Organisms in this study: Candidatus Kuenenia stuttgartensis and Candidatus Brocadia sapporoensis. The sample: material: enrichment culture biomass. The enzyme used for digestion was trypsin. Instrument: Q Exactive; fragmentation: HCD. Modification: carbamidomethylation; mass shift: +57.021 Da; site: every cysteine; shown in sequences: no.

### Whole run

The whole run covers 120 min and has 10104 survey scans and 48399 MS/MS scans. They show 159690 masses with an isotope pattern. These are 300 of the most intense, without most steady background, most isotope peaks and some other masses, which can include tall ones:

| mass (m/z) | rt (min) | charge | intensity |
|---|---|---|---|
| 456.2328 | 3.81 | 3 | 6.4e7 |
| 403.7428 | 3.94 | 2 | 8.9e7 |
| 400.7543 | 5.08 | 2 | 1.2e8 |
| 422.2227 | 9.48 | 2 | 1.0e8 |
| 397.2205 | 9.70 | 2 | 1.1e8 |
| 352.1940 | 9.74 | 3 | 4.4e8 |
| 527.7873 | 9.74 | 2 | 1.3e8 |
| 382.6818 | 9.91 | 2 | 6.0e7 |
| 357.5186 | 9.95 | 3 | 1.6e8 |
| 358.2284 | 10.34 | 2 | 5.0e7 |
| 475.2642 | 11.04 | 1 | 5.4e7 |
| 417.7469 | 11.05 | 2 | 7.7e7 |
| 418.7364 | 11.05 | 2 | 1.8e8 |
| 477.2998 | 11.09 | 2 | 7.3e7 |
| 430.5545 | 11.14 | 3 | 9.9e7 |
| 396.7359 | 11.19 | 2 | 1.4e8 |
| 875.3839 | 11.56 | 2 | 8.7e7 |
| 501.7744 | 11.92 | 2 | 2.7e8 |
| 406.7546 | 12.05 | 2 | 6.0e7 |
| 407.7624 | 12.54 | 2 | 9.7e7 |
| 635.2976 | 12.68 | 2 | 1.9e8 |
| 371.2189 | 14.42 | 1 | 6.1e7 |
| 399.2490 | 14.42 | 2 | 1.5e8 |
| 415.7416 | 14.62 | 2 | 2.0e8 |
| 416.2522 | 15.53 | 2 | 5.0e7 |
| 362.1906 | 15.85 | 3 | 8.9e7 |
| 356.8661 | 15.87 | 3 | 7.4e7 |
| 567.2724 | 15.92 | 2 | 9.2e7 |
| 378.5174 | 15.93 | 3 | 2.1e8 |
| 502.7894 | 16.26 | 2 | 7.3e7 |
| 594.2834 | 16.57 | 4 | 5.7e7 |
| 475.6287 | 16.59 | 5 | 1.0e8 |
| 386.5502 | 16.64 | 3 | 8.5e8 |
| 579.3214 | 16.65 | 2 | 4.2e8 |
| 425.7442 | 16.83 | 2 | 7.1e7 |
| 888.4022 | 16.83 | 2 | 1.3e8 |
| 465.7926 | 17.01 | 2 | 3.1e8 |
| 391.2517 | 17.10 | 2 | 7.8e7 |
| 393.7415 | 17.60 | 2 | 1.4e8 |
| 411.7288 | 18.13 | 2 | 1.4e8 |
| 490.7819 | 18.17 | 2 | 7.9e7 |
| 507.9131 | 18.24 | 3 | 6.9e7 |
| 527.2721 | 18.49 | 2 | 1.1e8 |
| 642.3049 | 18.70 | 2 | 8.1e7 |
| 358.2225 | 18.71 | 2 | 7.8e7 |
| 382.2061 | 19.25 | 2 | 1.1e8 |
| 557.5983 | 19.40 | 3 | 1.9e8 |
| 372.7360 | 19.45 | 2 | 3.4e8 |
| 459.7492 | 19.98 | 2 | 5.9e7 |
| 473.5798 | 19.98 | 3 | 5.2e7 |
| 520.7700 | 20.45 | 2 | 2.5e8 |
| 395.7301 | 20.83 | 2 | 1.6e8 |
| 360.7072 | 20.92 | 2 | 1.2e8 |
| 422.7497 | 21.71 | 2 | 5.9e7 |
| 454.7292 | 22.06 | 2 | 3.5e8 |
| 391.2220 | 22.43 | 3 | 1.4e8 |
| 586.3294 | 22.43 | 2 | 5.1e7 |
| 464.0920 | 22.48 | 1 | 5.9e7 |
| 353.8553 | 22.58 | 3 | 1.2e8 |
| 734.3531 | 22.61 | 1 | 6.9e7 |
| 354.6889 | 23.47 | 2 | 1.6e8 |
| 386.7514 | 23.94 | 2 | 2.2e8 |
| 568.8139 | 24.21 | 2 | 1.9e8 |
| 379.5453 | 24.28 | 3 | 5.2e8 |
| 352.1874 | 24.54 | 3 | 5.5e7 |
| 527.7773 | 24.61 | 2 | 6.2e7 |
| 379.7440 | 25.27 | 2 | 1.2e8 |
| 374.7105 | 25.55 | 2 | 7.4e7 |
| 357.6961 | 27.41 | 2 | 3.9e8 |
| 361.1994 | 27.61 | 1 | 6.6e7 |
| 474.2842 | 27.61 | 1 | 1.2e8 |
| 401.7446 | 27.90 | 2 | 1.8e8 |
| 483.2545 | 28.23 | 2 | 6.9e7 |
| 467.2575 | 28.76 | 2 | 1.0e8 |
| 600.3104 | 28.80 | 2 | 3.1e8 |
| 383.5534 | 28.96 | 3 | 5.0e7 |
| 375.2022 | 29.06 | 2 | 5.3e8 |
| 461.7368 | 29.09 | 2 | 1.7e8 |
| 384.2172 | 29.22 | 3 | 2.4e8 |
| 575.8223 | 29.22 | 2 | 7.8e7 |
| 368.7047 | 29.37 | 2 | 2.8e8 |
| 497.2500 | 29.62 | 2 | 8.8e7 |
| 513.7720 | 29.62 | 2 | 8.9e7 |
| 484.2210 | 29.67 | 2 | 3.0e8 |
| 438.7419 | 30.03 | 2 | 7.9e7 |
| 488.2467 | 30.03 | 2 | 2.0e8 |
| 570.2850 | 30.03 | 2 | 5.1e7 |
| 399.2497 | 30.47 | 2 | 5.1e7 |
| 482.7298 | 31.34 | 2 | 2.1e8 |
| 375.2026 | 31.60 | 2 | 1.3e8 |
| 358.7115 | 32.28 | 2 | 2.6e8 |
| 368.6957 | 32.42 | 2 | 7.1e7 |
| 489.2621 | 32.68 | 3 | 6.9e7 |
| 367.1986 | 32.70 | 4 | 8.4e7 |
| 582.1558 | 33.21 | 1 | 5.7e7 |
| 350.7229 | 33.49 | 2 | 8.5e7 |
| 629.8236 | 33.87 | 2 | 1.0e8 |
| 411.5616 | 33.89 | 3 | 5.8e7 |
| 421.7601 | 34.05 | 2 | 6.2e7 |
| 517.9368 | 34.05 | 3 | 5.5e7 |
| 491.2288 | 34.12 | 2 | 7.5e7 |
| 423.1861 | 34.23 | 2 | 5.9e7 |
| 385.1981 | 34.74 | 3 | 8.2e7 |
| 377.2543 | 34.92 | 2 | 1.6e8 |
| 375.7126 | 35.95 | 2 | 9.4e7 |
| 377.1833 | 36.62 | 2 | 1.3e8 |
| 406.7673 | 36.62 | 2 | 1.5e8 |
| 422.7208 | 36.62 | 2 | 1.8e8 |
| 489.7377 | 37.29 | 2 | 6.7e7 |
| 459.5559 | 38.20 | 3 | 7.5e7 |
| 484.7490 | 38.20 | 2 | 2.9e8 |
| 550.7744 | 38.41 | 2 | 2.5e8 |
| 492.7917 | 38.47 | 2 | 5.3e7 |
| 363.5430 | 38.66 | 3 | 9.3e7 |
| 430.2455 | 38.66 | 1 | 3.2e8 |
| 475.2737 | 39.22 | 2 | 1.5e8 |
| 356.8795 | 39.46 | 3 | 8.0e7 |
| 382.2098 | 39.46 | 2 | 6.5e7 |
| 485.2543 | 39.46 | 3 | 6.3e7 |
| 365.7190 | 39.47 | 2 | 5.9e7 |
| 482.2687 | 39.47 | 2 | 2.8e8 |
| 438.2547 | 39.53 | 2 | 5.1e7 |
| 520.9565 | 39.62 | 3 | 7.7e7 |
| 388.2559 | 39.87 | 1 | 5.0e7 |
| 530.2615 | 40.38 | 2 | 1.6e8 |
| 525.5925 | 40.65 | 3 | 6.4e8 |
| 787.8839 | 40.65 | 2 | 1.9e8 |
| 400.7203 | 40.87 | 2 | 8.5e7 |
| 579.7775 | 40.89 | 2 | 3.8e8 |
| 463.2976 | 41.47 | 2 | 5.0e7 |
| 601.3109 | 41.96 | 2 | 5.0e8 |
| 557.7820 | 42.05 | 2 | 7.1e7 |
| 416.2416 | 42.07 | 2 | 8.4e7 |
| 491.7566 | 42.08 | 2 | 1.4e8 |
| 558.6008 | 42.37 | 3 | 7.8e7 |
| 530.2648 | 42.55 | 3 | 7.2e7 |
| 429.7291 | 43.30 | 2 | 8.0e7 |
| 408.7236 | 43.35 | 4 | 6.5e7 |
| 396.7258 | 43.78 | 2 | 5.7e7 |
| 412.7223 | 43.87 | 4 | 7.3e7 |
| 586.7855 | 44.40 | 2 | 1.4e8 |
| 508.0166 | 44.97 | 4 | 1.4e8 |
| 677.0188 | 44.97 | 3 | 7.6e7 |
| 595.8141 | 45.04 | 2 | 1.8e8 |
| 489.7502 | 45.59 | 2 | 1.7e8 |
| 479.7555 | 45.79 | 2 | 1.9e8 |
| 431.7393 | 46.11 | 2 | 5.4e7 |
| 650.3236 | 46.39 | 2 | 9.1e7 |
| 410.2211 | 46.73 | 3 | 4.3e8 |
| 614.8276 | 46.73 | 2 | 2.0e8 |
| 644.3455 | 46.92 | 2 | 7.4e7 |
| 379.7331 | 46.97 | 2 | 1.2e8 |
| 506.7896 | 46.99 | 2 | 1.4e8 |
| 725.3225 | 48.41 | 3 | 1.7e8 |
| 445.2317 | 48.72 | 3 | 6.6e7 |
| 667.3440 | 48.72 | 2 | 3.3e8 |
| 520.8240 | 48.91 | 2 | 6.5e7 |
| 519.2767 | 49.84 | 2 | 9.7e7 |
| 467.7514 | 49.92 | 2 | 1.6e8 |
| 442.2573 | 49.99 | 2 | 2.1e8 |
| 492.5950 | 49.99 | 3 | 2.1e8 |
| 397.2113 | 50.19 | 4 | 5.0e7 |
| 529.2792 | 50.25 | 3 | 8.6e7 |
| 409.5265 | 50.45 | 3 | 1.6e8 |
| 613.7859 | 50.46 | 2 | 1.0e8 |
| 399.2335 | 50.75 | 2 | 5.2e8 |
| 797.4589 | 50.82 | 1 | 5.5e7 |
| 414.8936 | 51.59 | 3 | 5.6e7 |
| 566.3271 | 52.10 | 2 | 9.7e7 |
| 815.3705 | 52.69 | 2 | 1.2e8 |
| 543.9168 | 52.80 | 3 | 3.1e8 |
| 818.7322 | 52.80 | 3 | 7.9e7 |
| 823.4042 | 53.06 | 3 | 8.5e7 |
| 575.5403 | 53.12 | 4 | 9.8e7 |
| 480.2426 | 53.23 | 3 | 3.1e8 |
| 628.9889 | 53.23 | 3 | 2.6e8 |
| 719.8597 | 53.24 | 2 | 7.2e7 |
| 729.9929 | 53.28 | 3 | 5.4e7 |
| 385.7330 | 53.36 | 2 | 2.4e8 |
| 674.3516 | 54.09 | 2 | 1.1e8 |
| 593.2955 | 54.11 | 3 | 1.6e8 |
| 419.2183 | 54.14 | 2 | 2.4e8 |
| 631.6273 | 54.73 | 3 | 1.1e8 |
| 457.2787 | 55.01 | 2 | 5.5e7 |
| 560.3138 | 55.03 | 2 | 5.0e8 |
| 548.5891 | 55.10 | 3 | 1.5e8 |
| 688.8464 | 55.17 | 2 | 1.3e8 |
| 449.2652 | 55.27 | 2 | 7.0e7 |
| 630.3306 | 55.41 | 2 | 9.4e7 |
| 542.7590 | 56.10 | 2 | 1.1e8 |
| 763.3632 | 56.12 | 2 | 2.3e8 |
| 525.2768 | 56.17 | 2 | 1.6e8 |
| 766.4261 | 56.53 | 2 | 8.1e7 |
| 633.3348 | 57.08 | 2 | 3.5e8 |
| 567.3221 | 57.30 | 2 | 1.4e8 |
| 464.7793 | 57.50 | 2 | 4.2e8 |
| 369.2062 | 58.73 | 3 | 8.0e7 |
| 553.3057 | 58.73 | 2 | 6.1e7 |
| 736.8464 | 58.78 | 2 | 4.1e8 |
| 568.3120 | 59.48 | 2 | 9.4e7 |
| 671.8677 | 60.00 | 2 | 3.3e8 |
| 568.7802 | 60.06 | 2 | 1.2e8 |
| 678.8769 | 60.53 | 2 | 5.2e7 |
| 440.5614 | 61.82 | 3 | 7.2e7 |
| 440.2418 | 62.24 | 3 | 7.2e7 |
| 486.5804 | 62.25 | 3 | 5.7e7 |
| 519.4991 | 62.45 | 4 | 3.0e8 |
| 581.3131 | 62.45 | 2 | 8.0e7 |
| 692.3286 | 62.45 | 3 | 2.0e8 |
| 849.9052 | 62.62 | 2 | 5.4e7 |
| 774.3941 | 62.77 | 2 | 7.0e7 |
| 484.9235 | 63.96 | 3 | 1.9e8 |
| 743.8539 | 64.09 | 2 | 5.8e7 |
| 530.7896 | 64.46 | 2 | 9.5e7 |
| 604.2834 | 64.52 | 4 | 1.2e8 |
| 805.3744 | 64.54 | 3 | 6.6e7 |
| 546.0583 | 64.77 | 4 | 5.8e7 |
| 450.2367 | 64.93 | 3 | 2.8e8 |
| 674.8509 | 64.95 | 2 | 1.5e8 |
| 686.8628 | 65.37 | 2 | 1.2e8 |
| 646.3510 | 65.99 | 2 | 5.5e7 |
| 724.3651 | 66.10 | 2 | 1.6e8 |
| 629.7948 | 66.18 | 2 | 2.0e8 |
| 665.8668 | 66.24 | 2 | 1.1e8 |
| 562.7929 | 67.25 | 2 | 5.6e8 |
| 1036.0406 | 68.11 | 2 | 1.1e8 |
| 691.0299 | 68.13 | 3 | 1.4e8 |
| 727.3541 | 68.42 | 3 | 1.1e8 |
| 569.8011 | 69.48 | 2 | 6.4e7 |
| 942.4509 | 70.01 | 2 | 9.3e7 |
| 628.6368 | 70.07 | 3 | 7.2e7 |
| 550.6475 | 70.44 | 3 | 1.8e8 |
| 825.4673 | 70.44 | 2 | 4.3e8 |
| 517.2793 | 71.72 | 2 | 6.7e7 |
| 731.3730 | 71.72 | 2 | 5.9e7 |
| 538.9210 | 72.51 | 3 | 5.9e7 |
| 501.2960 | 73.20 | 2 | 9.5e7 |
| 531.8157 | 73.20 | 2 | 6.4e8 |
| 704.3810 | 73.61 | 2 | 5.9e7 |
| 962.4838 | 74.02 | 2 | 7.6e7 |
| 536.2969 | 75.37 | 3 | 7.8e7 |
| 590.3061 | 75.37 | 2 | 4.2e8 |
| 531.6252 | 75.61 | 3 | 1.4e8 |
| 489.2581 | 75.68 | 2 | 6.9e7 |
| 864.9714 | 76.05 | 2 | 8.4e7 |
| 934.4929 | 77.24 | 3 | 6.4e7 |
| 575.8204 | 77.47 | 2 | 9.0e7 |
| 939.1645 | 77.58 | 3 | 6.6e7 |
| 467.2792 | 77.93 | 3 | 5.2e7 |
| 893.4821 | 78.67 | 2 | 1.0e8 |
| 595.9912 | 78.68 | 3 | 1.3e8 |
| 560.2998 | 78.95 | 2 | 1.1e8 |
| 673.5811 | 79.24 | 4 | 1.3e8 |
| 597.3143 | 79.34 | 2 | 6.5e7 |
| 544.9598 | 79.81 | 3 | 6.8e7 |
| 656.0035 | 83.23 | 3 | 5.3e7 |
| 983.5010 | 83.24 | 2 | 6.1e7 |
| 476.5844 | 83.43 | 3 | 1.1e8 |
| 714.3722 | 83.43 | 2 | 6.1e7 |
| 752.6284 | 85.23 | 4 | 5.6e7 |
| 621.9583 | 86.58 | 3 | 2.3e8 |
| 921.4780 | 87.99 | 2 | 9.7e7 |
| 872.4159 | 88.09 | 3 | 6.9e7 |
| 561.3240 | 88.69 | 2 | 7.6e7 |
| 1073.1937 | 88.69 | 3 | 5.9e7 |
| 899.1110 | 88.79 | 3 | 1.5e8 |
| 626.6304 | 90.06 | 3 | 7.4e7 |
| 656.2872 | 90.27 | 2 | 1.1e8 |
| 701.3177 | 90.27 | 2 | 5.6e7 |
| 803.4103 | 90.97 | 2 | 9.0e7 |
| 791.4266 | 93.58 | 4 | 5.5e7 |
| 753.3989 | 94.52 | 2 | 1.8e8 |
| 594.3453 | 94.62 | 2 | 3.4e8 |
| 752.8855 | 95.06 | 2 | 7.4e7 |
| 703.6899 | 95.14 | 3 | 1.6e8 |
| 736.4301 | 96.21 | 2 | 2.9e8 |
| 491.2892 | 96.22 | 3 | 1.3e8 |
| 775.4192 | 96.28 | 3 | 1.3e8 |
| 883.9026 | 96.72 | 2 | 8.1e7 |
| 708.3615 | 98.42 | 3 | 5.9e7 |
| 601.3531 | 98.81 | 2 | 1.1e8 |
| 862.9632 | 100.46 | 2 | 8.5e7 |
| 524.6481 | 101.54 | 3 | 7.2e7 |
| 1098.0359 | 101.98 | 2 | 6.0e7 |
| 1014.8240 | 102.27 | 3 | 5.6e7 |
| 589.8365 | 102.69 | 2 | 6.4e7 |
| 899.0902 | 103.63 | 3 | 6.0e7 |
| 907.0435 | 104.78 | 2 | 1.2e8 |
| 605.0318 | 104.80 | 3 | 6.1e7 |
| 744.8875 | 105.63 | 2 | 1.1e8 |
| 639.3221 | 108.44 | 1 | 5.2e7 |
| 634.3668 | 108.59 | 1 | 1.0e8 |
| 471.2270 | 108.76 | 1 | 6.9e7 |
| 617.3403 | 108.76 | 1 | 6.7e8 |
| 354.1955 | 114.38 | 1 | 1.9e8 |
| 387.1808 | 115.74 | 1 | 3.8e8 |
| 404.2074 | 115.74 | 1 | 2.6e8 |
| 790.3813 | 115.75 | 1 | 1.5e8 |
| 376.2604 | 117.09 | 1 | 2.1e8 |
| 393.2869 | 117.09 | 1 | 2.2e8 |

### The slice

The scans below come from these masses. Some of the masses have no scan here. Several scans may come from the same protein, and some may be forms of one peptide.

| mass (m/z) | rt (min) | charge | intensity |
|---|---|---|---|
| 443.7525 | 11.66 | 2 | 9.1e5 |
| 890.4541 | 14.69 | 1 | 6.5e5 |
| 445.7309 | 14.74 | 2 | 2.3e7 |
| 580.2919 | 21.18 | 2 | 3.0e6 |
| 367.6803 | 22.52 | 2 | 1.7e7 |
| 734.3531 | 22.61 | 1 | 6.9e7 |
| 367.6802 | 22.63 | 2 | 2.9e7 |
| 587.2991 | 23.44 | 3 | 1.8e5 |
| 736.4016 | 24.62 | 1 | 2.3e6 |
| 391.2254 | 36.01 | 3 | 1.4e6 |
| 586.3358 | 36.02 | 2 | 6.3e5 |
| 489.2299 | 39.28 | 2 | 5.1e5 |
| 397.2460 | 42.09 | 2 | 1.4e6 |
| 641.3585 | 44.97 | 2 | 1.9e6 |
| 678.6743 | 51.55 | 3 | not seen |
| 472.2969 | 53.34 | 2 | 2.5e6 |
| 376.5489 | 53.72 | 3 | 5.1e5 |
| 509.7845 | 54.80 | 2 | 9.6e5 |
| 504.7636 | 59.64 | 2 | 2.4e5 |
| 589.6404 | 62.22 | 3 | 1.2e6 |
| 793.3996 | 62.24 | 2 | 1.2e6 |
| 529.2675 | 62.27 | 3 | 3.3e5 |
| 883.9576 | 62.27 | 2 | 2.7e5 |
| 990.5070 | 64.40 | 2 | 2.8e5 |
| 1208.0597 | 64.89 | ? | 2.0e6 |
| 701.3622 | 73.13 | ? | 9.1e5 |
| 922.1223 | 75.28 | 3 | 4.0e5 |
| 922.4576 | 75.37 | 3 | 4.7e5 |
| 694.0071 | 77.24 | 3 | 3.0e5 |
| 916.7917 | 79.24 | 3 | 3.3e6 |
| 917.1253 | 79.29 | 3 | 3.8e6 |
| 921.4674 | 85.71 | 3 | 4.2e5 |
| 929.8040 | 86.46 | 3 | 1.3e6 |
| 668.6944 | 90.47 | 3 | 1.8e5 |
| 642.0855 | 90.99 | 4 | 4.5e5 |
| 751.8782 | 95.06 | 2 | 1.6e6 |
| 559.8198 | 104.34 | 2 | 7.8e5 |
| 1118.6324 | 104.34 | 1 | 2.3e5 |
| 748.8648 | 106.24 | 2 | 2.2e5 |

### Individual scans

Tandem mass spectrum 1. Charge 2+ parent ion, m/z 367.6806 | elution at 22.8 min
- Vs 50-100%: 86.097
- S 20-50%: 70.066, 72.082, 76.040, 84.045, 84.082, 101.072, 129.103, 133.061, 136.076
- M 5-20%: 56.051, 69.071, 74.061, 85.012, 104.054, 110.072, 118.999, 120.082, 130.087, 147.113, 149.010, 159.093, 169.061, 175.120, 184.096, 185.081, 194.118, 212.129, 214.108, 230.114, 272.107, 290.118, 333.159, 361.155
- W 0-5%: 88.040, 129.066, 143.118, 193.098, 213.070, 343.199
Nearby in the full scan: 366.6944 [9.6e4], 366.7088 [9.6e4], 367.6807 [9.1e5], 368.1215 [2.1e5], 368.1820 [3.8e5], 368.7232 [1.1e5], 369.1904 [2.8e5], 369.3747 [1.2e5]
Peak identities: y1 = 76.040 | y2 = 133.061 | b3 = 290.118 | b4 = 361.155 | b3-H2O = 272.107 | a4 = 333.159 | internal-SAA = 230.114 | internal-SAAI = 343.199 | imm(Q-NH3) = 84.045 | imm(L/I) = 86.097 | imm(Q) = 101.072 | imm(M) = 104.054
Sequences that fit:
1. MSAAIQGG: 95%
Protein: Formate/nitrite transporter family protein (focA, Q1Q1C7, Kuenenia stuttgartiensis)

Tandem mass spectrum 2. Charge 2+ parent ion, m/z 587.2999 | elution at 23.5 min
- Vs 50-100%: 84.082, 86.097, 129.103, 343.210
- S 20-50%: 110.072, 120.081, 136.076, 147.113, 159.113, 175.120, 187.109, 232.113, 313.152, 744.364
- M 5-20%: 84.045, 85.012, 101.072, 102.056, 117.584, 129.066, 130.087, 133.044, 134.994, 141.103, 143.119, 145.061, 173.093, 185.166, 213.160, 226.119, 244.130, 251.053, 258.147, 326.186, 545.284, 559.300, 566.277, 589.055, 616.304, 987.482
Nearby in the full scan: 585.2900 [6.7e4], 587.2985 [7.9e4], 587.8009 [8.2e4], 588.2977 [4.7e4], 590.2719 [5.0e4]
Peak identities: y3 = 343.210 | y6 = 616.304 | y8 = 744.364 | y11 = 987.482 | b2 = 187.109 | b3 = 244.130 | y3-NH3 = 326.186 | b3-H2O = 226.119 | b4-H2O = 313.152 | a2 = 159.113
Sequences that fit:
1. SVGSVGAGTDPGR[Methyl]: 25%
2. other: 75%
Protein: Large ribosomal subunit protein uL3 (rplC, A0A2C9CKH7, Kuenenia stuttgartiensis), if the peptide is right

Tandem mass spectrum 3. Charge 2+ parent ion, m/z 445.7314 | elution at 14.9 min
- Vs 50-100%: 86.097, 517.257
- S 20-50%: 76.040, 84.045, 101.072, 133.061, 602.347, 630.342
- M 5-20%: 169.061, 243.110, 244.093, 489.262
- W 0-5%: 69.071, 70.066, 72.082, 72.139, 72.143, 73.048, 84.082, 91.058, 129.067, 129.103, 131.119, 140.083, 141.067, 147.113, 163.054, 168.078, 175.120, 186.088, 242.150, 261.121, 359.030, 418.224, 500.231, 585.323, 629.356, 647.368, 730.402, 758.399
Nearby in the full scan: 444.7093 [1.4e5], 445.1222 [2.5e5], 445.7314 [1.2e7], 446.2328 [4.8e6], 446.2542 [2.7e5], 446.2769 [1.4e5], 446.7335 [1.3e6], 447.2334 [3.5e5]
Relative to scan 1, this peptide measures about 156.10 Da heavier. Shared peaks include that scan's y1 and y2. Shifted by that mass: scan 1's b4 to 517.257 (b5 here).
Peak identities: y1 = 76.040 | y2 = 133.061 | y3 = 261.121 | b5 = 517.257 | b6 = 630.342 | b7 = 758.399 | y3-H2O = 243.110 | y3-NH3 = 244.093 | b5-NH3 = 500.231 | a5 = 489.262 | a6 = 602.347 | a7 = 730.402 | internal-QG = 186.088 | internal-IQ = 242.150 | imm(Q-NH3) = 84.045 | imm(L/I) = 86.097 | imm(Q) = 101.072
Sequences that fit:
1. RMSAAIQGG: 98%
Protein: Formate/nitrite transporter family protein (focA, Q1Q1C7, Kuenenia stuttgartiensis)

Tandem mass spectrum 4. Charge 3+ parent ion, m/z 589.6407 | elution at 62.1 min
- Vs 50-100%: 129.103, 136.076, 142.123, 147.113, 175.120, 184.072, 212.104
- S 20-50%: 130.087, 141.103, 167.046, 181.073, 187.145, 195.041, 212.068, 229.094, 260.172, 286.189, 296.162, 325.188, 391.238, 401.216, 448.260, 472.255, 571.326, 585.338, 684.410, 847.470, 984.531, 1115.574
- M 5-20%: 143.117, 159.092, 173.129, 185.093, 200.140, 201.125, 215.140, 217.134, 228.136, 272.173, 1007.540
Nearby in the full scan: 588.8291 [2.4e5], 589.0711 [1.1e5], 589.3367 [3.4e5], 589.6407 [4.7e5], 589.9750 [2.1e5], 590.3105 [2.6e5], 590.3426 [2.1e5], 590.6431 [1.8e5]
Peak identities: y1 = 175.120 | y3 = 401.216 | y4 = 472.255 | y5 = 585.338 | y6 = 684.410 | y7 = 847.470 | y8 = 984.531 | y9 = 1115.574 | b2 = 229.094 | b2-NH3 = 212.068 | internal-PNL = 325.188 | imm(Y) = 136.076
Sequences that fit:
1. NNPNLVMHYVIAPER: 99%
Protein: 3-ketosteroid-9-alpha-hydroxylase reductase subunit (hmp, A0A2C9CF15, Kuenenia stuttgartiensis)

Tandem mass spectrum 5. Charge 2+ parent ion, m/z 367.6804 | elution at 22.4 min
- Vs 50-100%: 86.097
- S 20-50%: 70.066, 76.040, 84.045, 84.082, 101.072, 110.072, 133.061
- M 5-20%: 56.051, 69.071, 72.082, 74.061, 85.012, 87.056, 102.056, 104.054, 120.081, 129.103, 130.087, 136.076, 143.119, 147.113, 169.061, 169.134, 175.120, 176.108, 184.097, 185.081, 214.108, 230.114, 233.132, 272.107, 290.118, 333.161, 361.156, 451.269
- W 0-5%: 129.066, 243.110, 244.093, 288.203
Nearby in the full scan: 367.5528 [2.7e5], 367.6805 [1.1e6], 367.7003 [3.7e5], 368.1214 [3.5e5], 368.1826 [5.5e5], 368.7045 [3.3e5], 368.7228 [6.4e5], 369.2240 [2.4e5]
Same precursor as scan 1 and at about the same time. The peaks in common include that scan's b3, b4, y1 and y2.
Peak identities: y1 = 76.040 | y2 = 133.061 | b3 = 290.118 | b4 = 361.156 | y3-H2O = 243.110 | y3-NH3 = 244.093 | b3-H2O = 272.107 | a4 = 333.161 | internal-SAA = 230.114 | imm(Q-NH3) = 84.045 | imm(L/I) = 86.097 | imm(Q) = 101.072 | imm(M) = 104.054
Sequences that fit:
1. MSAAIQGG: 95%
Protein: Formate/nitrite transporter family protein (focA, Q1Q1C7, Kuenenia stuttgartiensis)

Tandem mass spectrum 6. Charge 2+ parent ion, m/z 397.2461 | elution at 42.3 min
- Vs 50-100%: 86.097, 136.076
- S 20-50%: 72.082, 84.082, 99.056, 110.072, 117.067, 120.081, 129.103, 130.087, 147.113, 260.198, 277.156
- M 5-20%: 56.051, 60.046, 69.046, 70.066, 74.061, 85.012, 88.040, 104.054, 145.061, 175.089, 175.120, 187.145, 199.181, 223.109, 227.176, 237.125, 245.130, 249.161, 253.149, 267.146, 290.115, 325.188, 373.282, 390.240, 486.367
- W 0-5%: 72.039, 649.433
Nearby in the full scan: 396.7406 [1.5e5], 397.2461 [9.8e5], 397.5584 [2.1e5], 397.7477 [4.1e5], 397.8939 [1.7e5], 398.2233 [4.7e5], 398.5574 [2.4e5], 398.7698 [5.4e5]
Peak identities: y1 = 147.113 | y2 = 260.198 | y3 = 373.282 | y4 = 486.367 | y5 = 649.433 | b2 = 145.061 | y1-H2O = 129.103 | y1-NH3 = 130.087 | b3-H2O = 290.115 | a2 = 117.067 | internal-LI-CO = 199.181 | internal-LI = 227.176 | internal-YL-CO = 249.161 | internal-YL = 277.156 | internal-YLI = 390.240 | imm(S) = 60.046 | imm(K-NH3) = 84.082 | imm(L/I) = 86.097 | imm(Y) = 136.076
Sequences that fit:
1. GSYLIIK: 99%
Protein: Large ribosomal subunit protein uL3 (rplC, A0A2C9CKH7, Kuenenia stuttgartiensis)

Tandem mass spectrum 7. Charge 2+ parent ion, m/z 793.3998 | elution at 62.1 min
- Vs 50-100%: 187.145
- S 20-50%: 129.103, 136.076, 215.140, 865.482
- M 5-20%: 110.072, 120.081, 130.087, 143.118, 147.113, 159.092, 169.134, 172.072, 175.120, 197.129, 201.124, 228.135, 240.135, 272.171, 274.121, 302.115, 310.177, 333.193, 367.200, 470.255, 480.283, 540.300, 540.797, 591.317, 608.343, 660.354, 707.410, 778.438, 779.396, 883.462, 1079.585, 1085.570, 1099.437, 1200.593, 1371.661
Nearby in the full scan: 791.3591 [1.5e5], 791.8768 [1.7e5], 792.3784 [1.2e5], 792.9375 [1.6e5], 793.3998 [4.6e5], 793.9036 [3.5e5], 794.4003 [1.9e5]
Peak identities: y1 = 147.113 | y2 = 310.177 | y3 = 367.200 | y4 = 480.283 | y5 = 608.343 | y6 = 707.410 | y8 = 865.482 | y10 = 1085.570 | y11 = 1200.593 | y13 = 1371.661 | b2 = 215.140 | y1-H2O = 129.103 | y1-NH3 = 130.087 | y5-NH3 = 591.317 | b2-H2O = 197.129 | a2 = 187.145 | internal-GN = 172.072 | internal-VQ = 228.135 | imm(Y) = 136.076
Sequences that fit:
1. TLGNDGYSAVQLGYK: 99%
Protein: Large ribosomal subunit protein uL3 (rplC, A0A2C9CKH7, Kuenenia stuttgartiensis)

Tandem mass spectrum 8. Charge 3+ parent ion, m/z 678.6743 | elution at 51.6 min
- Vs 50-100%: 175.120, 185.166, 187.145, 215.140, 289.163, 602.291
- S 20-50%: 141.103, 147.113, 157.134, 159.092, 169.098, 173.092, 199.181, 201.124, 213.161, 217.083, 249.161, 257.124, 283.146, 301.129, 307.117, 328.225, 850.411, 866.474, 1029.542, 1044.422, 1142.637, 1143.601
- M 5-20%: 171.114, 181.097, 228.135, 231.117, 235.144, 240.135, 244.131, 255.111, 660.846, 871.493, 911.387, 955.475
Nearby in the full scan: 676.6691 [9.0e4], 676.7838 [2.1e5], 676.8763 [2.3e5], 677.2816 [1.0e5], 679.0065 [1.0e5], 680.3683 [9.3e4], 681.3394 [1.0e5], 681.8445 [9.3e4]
Peak identities: y1 = 175.120 | y2 = 289.163 | y5 = 602.291 | b3 = 257.124 | b9 = 1029.542
Sequences that fit:
1. AGQFLHYVLHHEPTDNR: 90%
Protein: 3-ketosteroid-9-alpha-hydroxylase reductase subunit (hmp, A0A2C9CF15, Kuenenia stuttgartiensis)

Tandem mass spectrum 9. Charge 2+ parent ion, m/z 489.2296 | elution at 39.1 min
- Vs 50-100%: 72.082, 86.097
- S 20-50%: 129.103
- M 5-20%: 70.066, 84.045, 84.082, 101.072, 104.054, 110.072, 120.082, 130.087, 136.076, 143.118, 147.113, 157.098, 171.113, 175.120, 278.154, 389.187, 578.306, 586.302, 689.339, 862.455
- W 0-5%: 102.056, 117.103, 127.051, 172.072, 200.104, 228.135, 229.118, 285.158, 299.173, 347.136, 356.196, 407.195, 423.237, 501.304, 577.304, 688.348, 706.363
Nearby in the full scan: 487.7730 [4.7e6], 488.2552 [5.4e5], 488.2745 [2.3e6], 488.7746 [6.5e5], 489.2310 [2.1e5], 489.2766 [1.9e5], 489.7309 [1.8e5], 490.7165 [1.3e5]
Peak identities: y1 = 175.120 | y3 = 423.237 | y4 = 586.302 | b2 = 172.072 | imm(F) = 120.082 | imm(Y) = 136.076
Sequences that fit:
1. GNGYYTFR: 90%
Protein: Hypothetical bc1 protein (Putative UQ:cyt c oxidoreductase) (qcrC, Q1Q5N9, Kuenenia stuttgartiensis)

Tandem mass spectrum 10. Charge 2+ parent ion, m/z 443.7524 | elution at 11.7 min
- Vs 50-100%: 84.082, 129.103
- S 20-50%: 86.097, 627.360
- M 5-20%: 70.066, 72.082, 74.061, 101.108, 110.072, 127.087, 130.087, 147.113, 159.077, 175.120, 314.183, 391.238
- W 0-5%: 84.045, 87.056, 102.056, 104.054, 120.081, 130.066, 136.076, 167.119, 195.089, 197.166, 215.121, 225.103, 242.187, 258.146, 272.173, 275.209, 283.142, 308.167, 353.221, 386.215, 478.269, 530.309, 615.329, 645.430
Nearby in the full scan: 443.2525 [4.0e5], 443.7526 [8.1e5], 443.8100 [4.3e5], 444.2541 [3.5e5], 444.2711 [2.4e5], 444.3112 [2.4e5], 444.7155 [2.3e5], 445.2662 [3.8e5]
Peak identities: y1 = 175.120 | y5 = 530.309 | y6 = 627.360 | y6^2+ = 314.183 | a1 = 101.108 | internal-PGQ = 283.142 | imm(P) = 70.066 | imm(Q-NH3) = 84.045 | imm(K-NH3) = 84.082 | imm(L/I) = 86.097 | imm(M) = 104.054
Sequences that fit:
1. KMPGQLGR: 90%
Protein: Large ribosomal subunit protein uL3 (rplC, A0A2C9CKH7, Kuenenia stuttgartiensis)

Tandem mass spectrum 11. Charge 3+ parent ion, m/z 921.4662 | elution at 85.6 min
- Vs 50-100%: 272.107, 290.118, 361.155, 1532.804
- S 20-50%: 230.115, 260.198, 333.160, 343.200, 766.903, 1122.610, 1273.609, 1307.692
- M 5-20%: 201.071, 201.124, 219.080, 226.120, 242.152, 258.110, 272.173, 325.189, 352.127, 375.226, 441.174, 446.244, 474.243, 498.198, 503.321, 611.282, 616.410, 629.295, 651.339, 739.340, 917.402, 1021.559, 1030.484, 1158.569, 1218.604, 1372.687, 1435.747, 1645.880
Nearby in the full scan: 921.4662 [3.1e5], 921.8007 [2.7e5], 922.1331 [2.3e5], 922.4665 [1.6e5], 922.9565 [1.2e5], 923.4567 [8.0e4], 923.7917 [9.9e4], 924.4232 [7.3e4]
Peak identities: none
Sequences that fit: unidentified

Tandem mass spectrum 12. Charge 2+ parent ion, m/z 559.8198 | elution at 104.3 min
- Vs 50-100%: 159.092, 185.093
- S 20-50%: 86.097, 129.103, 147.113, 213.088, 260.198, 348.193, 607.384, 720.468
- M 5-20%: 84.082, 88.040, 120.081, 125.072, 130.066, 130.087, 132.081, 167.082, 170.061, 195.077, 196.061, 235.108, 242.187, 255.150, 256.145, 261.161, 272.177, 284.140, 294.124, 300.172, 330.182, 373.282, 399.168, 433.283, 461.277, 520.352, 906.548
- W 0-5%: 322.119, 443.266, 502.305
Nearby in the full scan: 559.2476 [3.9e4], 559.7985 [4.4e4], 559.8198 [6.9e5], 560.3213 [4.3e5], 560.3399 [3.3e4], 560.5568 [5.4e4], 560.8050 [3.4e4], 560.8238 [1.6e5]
Peak identities: y1 = 147.113 | y2 = 260.198 | y3 = 373.282 | y4 = 520.352 | y5 = 607.384 | y6 = 720.468 | y7 = 906.548 | y8^2+ = 502.305 | b2 = 213.088 | b3 = 399.168 | y1-H2O = 129.103 | y1-NH3 = 130.087 | y2-H2O = 242.187 | b2-H2O = 195.077 | a1 = 88.040 | a2 = 185.093 | internal-SF = 235.108 | internal-PW-CO = 256.145 | internal-FL = 261.161 | internal-WL-CO = 272.177 | internal-PW = 284.140 | internal-WL = 300.172 | internal-LSF-H2O = 330.182 | internal-LSF = 348.193 | internal-LSFL = 461.277 | imm(K-NH3) = 84.082 | imm(L/I) = 86.097 | imm(F) = 120.081 | imm(W) = 159.092
Sequences that fit:
1. DPWLSFLLK: 99%
Protein: Formate/nitrite transporter family protein (focA, Q1Q1C7, Kuenenia stuttgartiensis)

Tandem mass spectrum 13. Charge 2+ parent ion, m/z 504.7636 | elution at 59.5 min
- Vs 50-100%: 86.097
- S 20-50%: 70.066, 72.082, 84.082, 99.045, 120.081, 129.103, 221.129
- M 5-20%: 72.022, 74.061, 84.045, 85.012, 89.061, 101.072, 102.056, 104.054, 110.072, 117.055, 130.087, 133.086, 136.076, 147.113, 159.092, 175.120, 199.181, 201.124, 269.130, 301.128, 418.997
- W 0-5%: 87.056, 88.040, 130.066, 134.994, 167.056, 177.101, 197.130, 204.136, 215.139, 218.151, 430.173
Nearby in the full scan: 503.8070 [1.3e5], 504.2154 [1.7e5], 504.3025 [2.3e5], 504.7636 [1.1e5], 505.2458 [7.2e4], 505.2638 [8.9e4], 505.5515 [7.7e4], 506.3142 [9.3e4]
Peak identities: y1 = 147.113 | y2 = 218.151 | y1-H2O = 129.103 | y1-NH3 = 130.087 | y2-NH3 = 201.124 | a1 = 74.061 | a2 = 221.129 | internal-NWE = 430.173 | imm(E-H2O) = 84.045 | imm(K-NH3) = 84.082 | imm(L/I) = 86.097 | imm(N) = 87.056 | imm(E) = 102.056 | imm(F) = 120.081 | imm(W) = 159.092
Sequences that fit:
1. TFNWEIAK: 90%
Protein: N-(5'-phosphoribosyl)anthranilate isomerase (trpF, Q1Q287, Kuenenia stuttgartiensis)

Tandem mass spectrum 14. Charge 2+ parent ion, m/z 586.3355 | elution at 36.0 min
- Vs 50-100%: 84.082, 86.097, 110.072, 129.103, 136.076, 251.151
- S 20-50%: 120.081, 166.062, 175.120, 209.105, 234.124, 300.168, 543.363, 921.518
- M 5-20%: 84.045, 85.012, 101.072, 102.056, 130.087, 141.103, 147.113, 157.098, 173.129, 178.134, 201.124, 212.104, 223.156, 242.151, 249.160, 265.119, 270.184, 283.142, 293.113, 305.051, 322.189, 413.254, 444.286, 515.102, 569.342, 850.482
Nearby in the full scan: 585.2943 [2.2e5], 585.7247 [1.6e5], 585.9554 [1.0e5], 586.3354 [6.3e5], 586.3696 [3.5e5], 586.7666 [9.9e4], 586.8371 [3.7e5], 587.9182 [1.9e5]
Peak identities: y1 = 175.120 | y7 = 850.482 | y8 = 921.518 | b2 = 251.151 | b3 = 322.189 | a2 = 223.156 | internal-HA = 209.105 | imm(L/I) = 86.097 | imm(H) = 110.072 | imm(Y) = 136.076
Sequences that fit:
1. LHATLLYANR: 90%
Protein: 3-ketosteroid-9-alpha-hydroxylase reductase subunit (hmp, A0A2C9CF15, Kuenenia stuttgartiensis)

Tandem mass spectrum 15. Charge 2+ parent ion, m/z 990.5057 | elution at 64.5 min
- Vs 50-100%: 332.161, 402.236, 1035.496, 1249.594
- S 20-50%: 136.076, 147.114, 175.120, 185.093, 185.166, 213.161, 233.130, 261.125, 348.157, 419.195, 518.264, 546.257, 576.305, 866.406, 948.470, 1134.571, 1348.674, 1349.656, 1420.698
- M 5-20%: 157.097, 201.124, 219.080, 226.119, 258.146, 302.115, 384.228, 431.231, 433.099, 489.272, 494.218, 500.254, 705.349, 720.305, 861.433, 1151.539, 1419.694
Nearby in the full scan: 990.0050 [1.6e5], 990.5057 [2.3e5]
Peak identities: y1 = 147.114 | y4 = 402.236 | y5 = 489.272 | y6 = 576.305 | y7 = 705.349 | y9 = 861.433 | y10 = 948.470 | y11 = 1035.496 | y11^2+ = 518.264 | y12 = 1134.571 | y13 = 1249.594 | y14 = 1348.674 | y15 = 1419.694 | b2 = 213.161 | y4-H2O = 384.228 | a2 = 185.166 | internal-GV = 157.097 | internal-SP = 185.093 | internal-PY-CO = 233.130 | internal-PY = 261.125 | internal-PYA = 332.161 | internal-SPY = 348.157 | internal-SPYA = 419.195 | internal-PYAV = 431.231 | internal-PYAVD = 546.257 | imm(Y) = 136.076 | y15 M+1 = 1420.698
Sequences that fit:
1. IVSPYAVDVSSGVESSPGTK selected as M+1: 99%
Protein: N-(5'-phosphoribosyl)anthranilate isomerase (trpF, Q1Q287, Kuenenia stuttgartiensis)

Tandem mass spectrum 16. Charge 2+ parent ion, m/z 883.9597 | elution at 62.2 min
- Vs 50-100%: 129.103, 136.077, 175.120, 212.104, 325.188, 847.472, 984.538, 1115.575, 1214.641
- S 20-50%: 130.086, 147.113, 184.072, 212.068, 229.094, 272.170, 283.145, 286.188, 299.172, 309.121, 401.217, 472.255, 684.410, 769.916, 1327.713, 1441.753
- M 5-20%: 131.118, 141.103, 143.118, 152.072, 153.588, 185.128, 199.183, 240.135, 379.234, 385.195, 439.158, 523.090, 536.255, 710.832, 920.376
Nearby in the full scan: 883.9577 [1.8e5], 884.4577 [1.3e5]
The same neutral mass as scan 4, in a different charge state and at about the same time. The peaks in common include scan 4's b2, y1, y3, y4, y6, y7, y8 and y9.
Peak identities: y1 = 175.120 | y3 = 401.217 | y4 = 472.255 | y6 = 684.410 | y7 = 847.472 | y8 = 984.538 | y9 = 1115.575 | y10 = 1214.641 | y11 = 1327.713 | y13^2+ = 769.916 | b2 = 229.094 | b2-NH3 = 212.068 | b3-NH3 = 309.121 | b5-NH3 = 536.255 | internal-IA = 185.128 | internal-NP = 212.104 | internal-PNL = 325.188 | imm(Y) = 136.077
Sequences that fit:
1. NNPNLVMHYVIAPER: 99%
Protein: 3-ketosteroid-9-alpha-hydroxylase reductase subunit (hmp, A0A2C9CF15, Kuenenia stuttgartiensis)

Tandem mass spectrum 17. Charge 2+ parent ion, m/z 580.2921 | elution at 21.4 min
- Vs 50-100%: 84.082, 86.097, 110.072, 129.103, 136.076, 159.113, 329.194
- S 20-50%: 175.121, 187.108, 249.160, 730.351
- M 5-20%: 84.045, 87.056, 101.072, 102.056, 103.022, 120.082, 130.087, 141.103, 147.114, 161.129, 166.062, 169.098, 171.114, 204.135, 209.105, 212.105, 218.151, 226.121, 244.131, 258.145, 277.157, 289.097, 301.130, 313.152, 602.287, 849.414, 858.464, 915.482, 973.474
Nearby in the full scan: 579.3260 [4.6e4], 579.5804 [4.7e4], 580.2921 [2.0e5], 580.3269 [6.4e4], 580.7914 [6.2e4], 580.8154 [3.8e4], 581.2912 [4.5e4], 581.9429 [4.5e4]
Peak identities: y1 = 175.121 | y3 = 329.194 | y6 = 602.287 | y8 = 730.351 | y11 = 973.474 | b2 = 187.108 | b3 = 244.131 | b2-H2O = 169.098 | b3-H2O = 226.121 | b4-H2O = 313.152 | a2 = 159.113
Sequences that fit:
1. SVGSVGAGTDPGR: 99%
Protein: Large ribosomal subunit protein uL3 (rplC, A0A2C9CKH7, Kuenenia stuttgartiensis)

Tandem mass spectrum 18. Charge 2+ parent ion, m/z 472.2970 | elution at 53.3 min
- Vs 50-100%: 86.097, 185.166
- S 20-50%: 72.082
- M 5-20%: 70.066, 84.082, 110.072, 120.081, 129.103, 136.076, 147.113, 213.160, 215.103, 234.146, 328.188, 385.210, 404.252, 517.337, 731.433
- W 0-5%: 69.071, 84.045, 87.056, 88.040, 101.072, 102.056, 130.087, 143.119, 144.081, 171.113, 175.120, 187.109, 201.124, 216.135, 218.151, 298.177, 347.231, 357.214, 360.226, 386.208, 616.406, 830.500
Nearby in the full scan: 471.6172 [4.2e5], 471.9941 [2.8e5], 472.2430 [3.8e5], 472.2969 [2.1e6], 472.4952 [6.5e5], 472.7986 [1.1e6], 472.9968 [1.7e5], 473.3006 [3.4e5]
Peak identities: y1 = 147.113 | y2 = 234.146 | y3 = 347.231 | y4 = 404.252 | y5 = 517.337 | y6 = 616.406 | y7 = 731.433 | y8 = 830.500 | b2 = 213.160 | b3 = 328.188 | y1-H2O = 129.103 | y1-NH3 = 130.087 | y2-H2O = 216.135 | y7-H2O^2+ = 357.214 | a2 = 185.166 | internal-IG-CO = 143.119 | internal-IG = 171.113 | internal-VD-CO = 187.109 | internal-IS = 201.124 | internal-VD = 215.103 | internal-DVIG = 385.210 | imm(V) = 72.082 | imm(K-NH3) = 84.082 | imm(L/I) = 86.097 | imm(D) = 88.040
Sequences that fit:
1. LVDVIGISK: 99%
Protein: Large ribosomal subunit protein uL3 (rplC, A0A2C9CKH7, Kuenenia stuttgartiensis)

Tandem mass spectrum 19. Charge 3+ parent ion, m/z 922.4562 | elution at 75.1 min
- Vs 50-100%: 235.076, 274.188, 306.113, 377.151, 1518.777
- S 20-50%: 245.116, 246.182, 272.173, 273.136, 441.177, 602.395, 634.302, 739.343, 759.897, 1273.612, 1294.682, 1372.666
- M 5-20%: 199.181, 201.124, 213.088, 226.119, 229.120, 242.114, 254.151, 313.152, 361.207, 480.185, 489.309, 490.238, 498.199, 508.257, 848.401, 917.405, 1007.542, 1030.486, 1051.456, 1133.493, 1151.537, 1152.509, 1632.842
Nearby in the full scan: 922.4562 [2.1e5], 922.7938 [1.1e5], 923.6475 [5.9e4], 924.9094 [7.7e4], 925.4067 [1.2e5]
Peak identities: y2 = 246.182 | y3 = 361.207 | y4 = 489.309 | y5 = 602.395 | y8 = 1007.542 | y14 = 1518.777 | y14^2+ = 759.897 | b2 = 235.076 | b3 = 306.113 | b4 = 377.151 | b5 = 490.238 | b13 = 1133.493 | b3-CH4SO = 242.114 | b4-CH4SO = 313.152 | internal-PGA = 226.119
Sequences that fit:
1. M[Oxidation]SAAIQGGSGAGELPGAGQTFEEIKDVK selected as M+1: 90%
Protein: Formate/nitrite transporter family protein (focA, Q1Q1C7, Kuenenia stuttgartiensis)

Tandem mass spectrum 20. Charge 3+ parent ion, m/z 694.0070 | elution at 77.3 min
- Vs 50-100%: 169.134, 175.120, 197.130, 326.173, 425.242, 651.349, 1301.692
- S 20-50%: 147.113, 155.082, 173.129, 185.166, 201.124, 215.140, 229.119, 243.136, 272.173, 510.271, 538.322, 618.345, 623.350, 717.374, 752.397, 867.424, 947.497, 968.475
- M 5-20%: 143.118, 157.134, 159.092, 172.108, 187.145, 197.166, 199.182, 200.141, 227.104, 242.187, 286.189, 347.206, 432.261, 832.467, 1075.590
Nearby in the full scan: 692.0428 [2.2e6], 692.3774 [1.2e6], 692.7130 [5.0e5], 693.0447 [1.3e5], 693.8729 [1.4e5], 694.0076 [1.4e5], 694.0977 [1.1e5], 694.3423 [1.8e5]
Peak identities: y3 = 347.206 | y4 = 510.271 | y5 = 623.350 | y6 = 752.397 | y7 = 867.424 | y8 = 968.475 | b2 = 242.187 | y1-NH3 = 172.108
Sequences that fit:
1. IKQDYFPGYTDELYSAR[Methyl]: 60%
2. other: 40%
Protein: 3-ketosteroid-9-alpha-hydroxylase reductase subunit (hmp, A0A2C9CF15, Kuenenia stuttgartiensis), if the peptide is right

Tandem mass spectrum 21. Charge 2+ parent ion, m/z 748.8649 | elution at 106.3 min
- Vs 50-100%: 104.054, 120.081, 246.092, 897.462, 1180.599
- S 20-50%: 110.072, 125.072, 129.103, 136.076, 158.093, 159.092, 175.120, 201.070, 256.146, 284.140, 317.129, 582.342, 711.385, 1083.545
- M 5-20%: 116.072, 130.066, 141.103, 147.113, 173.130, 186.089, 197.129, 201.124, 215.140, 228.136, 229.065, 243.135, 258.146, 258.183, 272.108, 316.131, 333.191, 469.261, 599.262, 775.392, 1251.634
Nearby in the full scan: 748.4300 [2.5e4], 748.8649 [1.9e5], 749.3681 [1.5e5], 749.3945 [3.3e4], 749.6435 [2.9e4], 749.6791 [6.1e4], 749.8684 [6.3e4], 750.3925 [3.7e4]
Peak identities: y1 = 175.120 | y3 = 469.261 | y4 = 582.342 | y5 = 711.385 | y6 = 897.462 | y7 = 1083.545 | y8 = 1180.599 | y9 = 1251.634 | b2 = 246.092 | b3 = 317.129 | y1-NH3 = 158.093 | b2-NH3 = 229.065 | internal-NA = 186.089 | internal-EL-CO = 215.140 | internal-EL = 243.135 | internal-PW-CO = 256.146 | internal-PW = 284.140 | internal-WE = 316.131 | internal-PWWE = 599.262 | imm(M) = 104.054 | imm(F) = 120.081 | imm(W) = 159.092
Sequences that fit:
1. MNAPWWELFFR: 99%
Protein: Formate/nitrite transporter family protein (focA, Q1Q1C7, Kuenenia stuttgartiensis)

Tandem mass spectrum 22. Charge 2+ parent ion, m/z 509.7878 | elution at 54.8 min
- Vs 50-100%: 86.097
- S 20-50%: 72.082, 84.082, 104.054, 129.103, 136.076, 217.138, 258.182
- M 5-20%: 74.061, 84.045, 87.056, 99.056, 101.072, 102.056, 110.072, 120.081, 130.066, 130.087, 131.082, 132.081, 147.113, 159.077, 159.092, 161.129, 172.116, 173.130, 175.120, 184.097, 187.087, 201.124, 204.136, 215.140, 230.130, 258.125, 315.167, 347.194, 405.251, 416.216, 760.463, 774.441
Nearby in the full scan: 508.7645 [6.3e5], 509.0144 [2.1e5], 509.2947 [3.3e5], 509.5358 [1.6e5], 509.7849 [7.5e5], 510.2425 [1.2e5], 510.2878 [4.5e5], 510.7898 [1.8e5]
Peak identities: y1 = 147.113 | y3 = 347.194 | y7 = 774.441 | y1-H2O = 129.103 | y1-NH3 = 130.087 | a2 = 217.138 | internal-LNS = 315.167 | imm(K-NH3) = 84.082 | imm(L/I) = 86.097 | imm(N) = 87.056 | imm(M) = 104.054
Sequences that fit:
1. MLNSLLGE[Methyl]K: 40%
2. other: 60%
Protein: Large ribosomal subunit protein uL3 (rplC, A0A2C9CKH7, Kuenenia stuttgartiensis), if the peptide is right

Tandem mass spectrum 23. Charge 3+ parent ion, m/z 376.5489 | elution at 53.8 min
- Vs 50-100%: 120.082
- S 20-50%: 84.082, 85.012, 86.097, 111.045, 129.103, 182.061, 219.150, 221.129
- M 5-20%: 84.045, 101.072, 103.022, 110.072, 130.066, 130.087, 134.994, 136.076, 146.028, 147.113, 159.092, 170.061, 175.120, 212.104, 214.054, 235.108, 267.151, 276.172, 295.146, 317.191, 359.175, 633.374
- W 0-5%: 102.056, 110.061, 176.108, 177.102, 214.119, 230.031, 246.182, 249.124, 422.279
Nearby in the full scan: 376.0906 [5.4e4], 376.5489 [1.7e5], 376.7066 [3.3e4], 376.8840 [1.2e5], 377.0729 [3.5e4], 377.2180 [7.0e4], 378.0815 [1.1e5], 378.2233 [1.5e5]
Peak identities: y1 = 147.113 | y3 = 422.279 | y5 = 633.374 | y5^2+ = 317.191 | b2 = 249.124 | y1-H2O = 129.103 | y1-NH3 = 130.087 | a2 = 221.129 | internal-PNF = 359.175 | imm(K-NH3) = 84.082 | imm(F) = 120.082
Sequences that fit:
1. TFFVPNFKK: 99%
Protein: Putative membrane protein (KsCSTR_42040, Q1PXI7, Kuenenia stuttgartiensis)

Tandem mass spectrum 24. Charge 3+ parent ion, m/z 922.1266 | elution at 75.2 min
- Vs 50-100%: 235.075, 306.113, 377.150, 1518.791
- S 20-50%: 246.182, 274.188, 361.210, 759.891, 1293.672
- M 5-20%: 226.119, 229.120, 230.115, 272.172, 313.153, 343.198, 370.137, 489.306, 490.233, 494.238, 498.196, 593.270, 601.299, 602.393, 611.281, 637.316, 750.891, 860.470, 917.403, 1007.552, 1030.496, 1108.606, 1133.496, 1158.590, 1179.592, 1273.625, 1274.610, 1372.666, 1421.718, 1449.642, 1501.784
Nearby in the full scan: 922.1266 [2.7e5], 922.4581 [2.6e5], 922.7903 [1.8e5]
Peak identities: y2 = 246.182 | y3 = 361.210 | y4 = 489.306 | y5 = 602.393 | y7 = 860.470 | y8 = 1007.552 | y9 = 1108.606 | y11 = 1293.672 | y13 = 1421.718 | y14 = 1518.791 | y14^2+ = 759.891 | b2 = 235.075 | b3 = 306.113 | b4 = 377.150 | b5 = 490.233 | b13 = 1133.496 | y3-H2O = 343.198 | y14-H2O^2+ = 750.891 | b4-CH4SO = 313.153 | internal-PGA = 226.119 | internal-QT = 230.115
Sequences that fit:
1. M[Oxidation]SAAIQGGSGAGELPGAGQTFEEIKDVK: 99%
Protein: Formate/nitrite transporter family protein (focA, Q1Q1C7, Kuenenia stuttgartiensis)

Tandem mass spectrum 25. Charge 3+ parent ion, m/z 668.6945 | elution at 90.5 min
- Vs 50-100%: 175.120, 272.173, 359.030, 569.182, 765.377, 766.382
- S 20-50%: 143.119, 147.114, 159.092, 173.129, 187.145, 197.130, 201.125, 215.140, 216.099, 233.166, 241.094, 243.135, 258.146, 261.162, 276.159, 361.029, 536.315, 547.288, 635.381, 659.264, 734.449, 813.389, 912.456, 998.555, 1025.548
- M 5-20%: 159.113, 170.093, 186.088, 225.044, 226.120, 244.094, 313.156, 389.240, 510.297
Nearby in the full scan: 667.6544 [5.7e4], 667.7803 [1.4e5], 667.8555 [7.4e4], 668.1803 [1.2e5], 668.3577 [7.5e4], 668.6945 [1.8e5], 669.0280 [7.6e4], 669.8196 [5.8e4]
Peak identities: y1 = 147.114 | y4 = 510.297 | y8 = 998.555 | a2 = 197.130
Sequences that fit:
1. [Gln->pyro-Glu]-QLANYKPHAFLLDSYIK: 60%
2. other: 40%
Protein: N-(5'-phosphoribosyl)anthranilate isomerase (trpF, Q1Q287, Kuenenia stuttgartiensis), if the peptide is right

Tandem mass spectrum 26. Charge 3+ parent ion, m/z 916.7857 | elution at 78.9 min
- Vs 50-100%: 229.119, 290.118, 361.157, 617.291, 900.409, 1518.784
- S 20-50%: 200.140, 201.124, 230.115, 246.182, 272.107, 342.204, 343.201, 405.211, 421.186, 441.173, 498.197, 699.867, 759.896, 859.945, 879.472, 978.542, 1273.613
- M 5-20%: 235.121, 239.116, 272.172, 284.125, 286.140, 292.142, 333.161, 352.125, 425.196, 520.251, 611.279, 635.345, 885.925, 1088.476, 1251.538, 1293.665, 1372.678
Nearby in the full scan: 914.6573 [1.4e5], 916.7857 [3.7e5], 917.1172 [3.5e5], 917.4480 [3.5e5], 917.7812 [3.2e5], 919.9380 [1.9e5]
Compared with scan 24, the neutral mass is about 16.02 Da lighter. The peaks in common include that scan's y2, y11, y14 and y14^2+.
Peak identities: y2 = 246.182 | y11 = 1293.665 | y14 = 1518.784 | y14^2+ = 759.896 | b3 = 290.118 | b4 = 361.157 | y3-H2O = 343.201 | b3-H2O = 272.107 | a4 = 333.161 | internal-SAA = 230.115
Sequences that fit:
1. MSAAIQGGSGAGELPGAGQTFEEIKDVK: 60%
2. other: 40%
Protein: Formate/nitrite transporter family protein (focA, Q1Q1C7, Kuenenia stuttgartiensis), if the peptide is right

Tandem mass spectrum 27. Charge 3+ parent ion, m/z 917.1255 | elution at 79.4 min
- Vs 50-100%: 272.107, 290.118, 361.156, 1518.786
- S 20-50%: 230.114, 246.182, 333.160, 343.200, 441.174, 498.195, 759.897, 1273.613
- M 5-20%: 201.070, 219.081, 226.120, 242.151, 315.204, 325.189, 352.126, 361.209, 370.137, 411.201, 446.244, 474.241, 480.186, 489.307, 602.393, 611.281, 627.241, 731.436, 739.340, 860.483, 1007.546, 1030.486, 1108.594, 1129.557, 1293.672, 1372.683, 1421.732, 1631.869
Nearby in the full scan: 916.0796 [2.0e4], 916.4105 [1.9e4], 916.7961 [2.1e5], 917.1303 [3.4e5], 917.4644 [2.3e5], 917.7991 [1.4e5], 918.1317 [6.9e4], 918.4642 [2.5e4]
Peak identities: y2 = 246.182 | y3 = 361.209 | y4 = 489.307 | y5 = 602.393 | y6 = 731.436 | y7 = 860.483 | y8 = 1007.546 | y9 = 1108.594 | y11 = 1293.672 | y13 = 1421.732 | y14 = 1518.786 | y14^2+ = 759.897 | y15 = 1631.869 | b2 = 219.081 | b3 = 290.118 | b4 = 361.156 | b5 = 474.241 | y3-H2O = 343.200 | y23-NH3^2+ = 1129.557 | b2-H2O = 201.070 | b3-H2O = 272.107 | a4 = 333.160 | a5 = 446.244 | internal-PGA = 226.120 | internal-QT = 230.114 | internal-IQ = 242.151 | internal-PGAGQ = 411.201
Sequences that fit:
1. MSAAIQGGSGAGELPGAGQTFEEIKDVK selected as M+1: 95%
Protein: Formate/nitrite transporter family protein (focA, Q1Q1C7, Kuenenia stuttgartiensis)

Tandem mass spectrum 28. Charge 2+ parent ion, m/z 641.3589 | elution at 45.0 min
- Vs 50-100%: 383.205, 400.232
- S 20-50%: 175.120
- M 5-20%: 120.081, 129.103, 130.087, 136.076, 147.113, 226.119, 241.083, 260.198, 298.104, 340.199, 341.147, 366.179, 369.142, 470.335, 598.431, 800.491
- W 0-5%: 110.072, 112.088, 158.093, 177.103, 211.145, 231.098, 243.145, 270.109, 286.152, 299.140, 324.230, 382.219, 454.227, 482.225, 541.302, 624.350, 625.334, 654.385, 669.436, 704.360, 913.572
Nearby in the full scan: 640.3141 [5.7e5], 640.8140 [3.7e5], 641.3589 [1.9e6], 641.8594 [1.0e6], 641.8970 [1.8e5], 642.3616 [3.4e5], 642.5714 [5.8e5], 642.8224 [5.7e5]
Peak identities: none
Sequences that fit: no reliable match

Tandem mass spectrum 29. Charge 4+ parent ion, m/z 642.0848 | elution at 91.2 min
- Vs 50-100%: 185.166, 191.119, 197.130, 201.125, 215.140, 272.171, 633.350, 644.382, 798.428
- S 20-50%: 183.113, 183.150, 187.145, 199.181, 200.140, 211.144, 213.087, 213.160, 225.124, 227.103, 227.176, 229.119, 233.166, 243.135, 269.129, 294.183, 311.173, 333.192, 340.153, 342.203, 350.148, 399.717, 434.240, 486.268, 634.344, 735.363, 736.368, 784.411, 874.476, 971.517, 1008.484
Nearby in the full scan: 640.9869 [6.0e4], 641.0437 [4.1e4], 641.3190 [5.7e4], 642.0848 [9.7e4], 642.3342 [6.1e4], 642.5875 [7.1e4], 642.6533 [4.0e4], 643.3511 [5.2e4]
Peak identities: y2 = 333.192 | y3 = 434.240 | y5 = 644.382 | y7 = 874.476 | y8 = 971.517 | y8^2+ = 486.268 | b6^2+ = 342.203 | b7 = 798.428 | b7^2+ = 399.717
Sequences that fit:
1. RKTEAPDVESFVFSPTEPLTWK selected as M+1: 90%
Protein: 3-ketosteroid-9-alpha-hydroxylase reductase subunit (hmp, A0A2C9CF15, Kuenenia stuttgartiensis)

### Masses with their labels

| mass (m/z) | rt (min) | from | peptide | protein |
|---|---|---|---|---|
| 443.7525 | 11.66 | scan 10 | KMPGQLGR | rplC |
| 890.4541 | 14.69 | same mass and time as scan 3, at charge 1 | RMSAAIQGG | focA |
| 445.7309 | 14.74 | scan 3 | RMSAAIQGG | focA |
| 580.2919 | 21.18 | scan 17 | SVGSVGAGTDPGR | rplC |
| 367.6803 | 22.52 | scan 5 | MSAAIQGG | focA |
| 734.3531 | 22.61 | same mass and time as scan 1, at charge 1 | MSAAIQGG | focA |
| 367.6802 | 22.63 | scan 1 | MSAAIQGG | focA |
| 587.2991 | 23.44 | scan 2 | SVGSVGAGTDPGR[Methyl] (only a guess) | rplC, if the peptide is right |
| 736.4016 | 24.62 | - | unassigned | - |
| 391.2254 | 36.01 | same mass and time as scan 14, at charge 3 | LHATLLYANR | hmp |
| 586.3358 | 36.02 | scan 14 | LHATLLYANR | hmp |
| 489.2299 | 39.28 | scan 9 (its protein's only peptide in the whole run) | GNGYYTFR | qcrC (rests on one peptide) |
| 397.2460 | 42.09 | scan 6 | GSYLIIK | rplC |
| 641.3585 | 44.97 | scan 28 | unassigned | - |
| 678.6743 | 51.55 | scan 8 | AGQFLHYVLHHEPTDNR | hmp |
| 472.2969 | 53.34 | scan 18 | LVDVIGISK | rplC |
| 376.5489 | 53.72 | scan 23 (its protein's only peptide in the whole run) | TFFVPNFKK | Putative membrane protein (Q1PXI7) (rests on one peptide) |
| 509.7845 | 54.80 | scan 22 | MLNSLLGE[Methyl]K (only a guess) | rplC, if the peptide is right |
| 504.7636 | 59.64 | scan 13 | TFNWEIAK | trpF |
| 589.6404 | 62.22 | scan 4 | NNPNLVMHYVIAPER | hmp |
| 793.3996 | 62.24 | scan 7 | TLGNDGYSAVQLGYK | rplC |
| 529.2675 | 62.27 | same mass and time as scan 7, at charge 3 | TLGNDGYSAVQLGYK | rplC |
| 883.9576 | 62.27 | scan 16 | NNPNLVMHYVIAPER | hmp |
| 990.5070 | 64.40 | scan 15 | IVSPYAVDVSSGVESSPGTK selected as M+1 | trpF |
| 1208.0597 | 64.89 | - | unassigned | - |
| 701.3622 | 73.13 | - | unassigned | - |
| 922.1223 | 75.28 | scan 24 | M[Oxidation]SAAIQGGSGAGELPGAGQTFEEIKDVK | focA |
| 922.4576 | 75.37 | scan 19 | M[Oxidation]SAAIQGGSGAGELPGAGQTFEEIKDVK selected as M+1 | focA |
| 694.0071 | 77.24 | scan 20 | IKQDYFPGYTDELYSAR[Methyl] (uncertain) | hmp, if the peptide is right |
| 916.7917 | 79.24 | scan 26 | MSAAIQGGSGAGELPGAGQTFEEIKDVK (uncertain) | focA, if the peptide is right |
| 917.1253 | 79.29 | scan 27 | MSAAIQGGSGAGELPGAGQTFEEIKDVK selected as M+1 | focA |
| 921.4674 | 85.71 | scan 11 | unassigned | - |
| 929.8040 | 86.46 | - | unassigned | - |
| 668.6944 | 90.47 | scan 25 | [Gln->pyro-Glu]-QLANYKPHAFLLDSYIK (uncertain) | trpF, if the peptide is right |
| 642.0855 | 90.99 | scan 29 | RKTEAPDVESFVFSPTEPLTWK selected as M+1 | hmp |
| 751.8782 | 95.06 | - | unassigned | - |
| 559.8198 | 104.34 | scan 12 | DPWLSFLLK | focA |
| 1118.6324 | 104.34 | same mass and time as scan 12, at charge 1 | DPWLSFLLK | focA |
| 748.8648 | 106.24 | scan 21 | MNAPWWELFFR | focA |

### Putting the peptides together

- Scans 1, 3, 5, 12, 19, 21, 24 and 27: 5 peptides of Formate/nitrite transporter family protein (focA, Q1Q1C7, Kuenenia stuttgartiensis). These scans cover residues 136-144, 150-160 and 265-293 of its 300 residues. Scan 26 may belong here too.
- Scans 4, 8, 14, 16 and 29: 4 peptides of 3-ketosteroid-9-alpha-hydroxylase reductase subunit (hmp, A0A2C9CF15, Kuenenia stuttgartiensis). These scans cover residues 8-46, 134-143 and 159-173 of its 236 residues. Scan 20 may belong here too.
- Scans 6, 7, 10, 17 and 18: 5 peptides of Large ribosomal subunit protein uL3 (rplC, A0A2C9CKH7, Kuenenia stuttgartiensis). These scans cover residues 40-54, 107-115, 142-154, 160-167 and 198-204 of its 207 residues. Scans 2 and 22 may belong here too.
- Scans 13 and 15: 2 peptides of N-(5'-phosphoribosyl)anthranilate isomerase (trpF, Q1Q287, Kuenenia stuttgartiensis). These scans cover residues 136-143 and 168-187 of its 202 residues. Scan 25 may belong here too.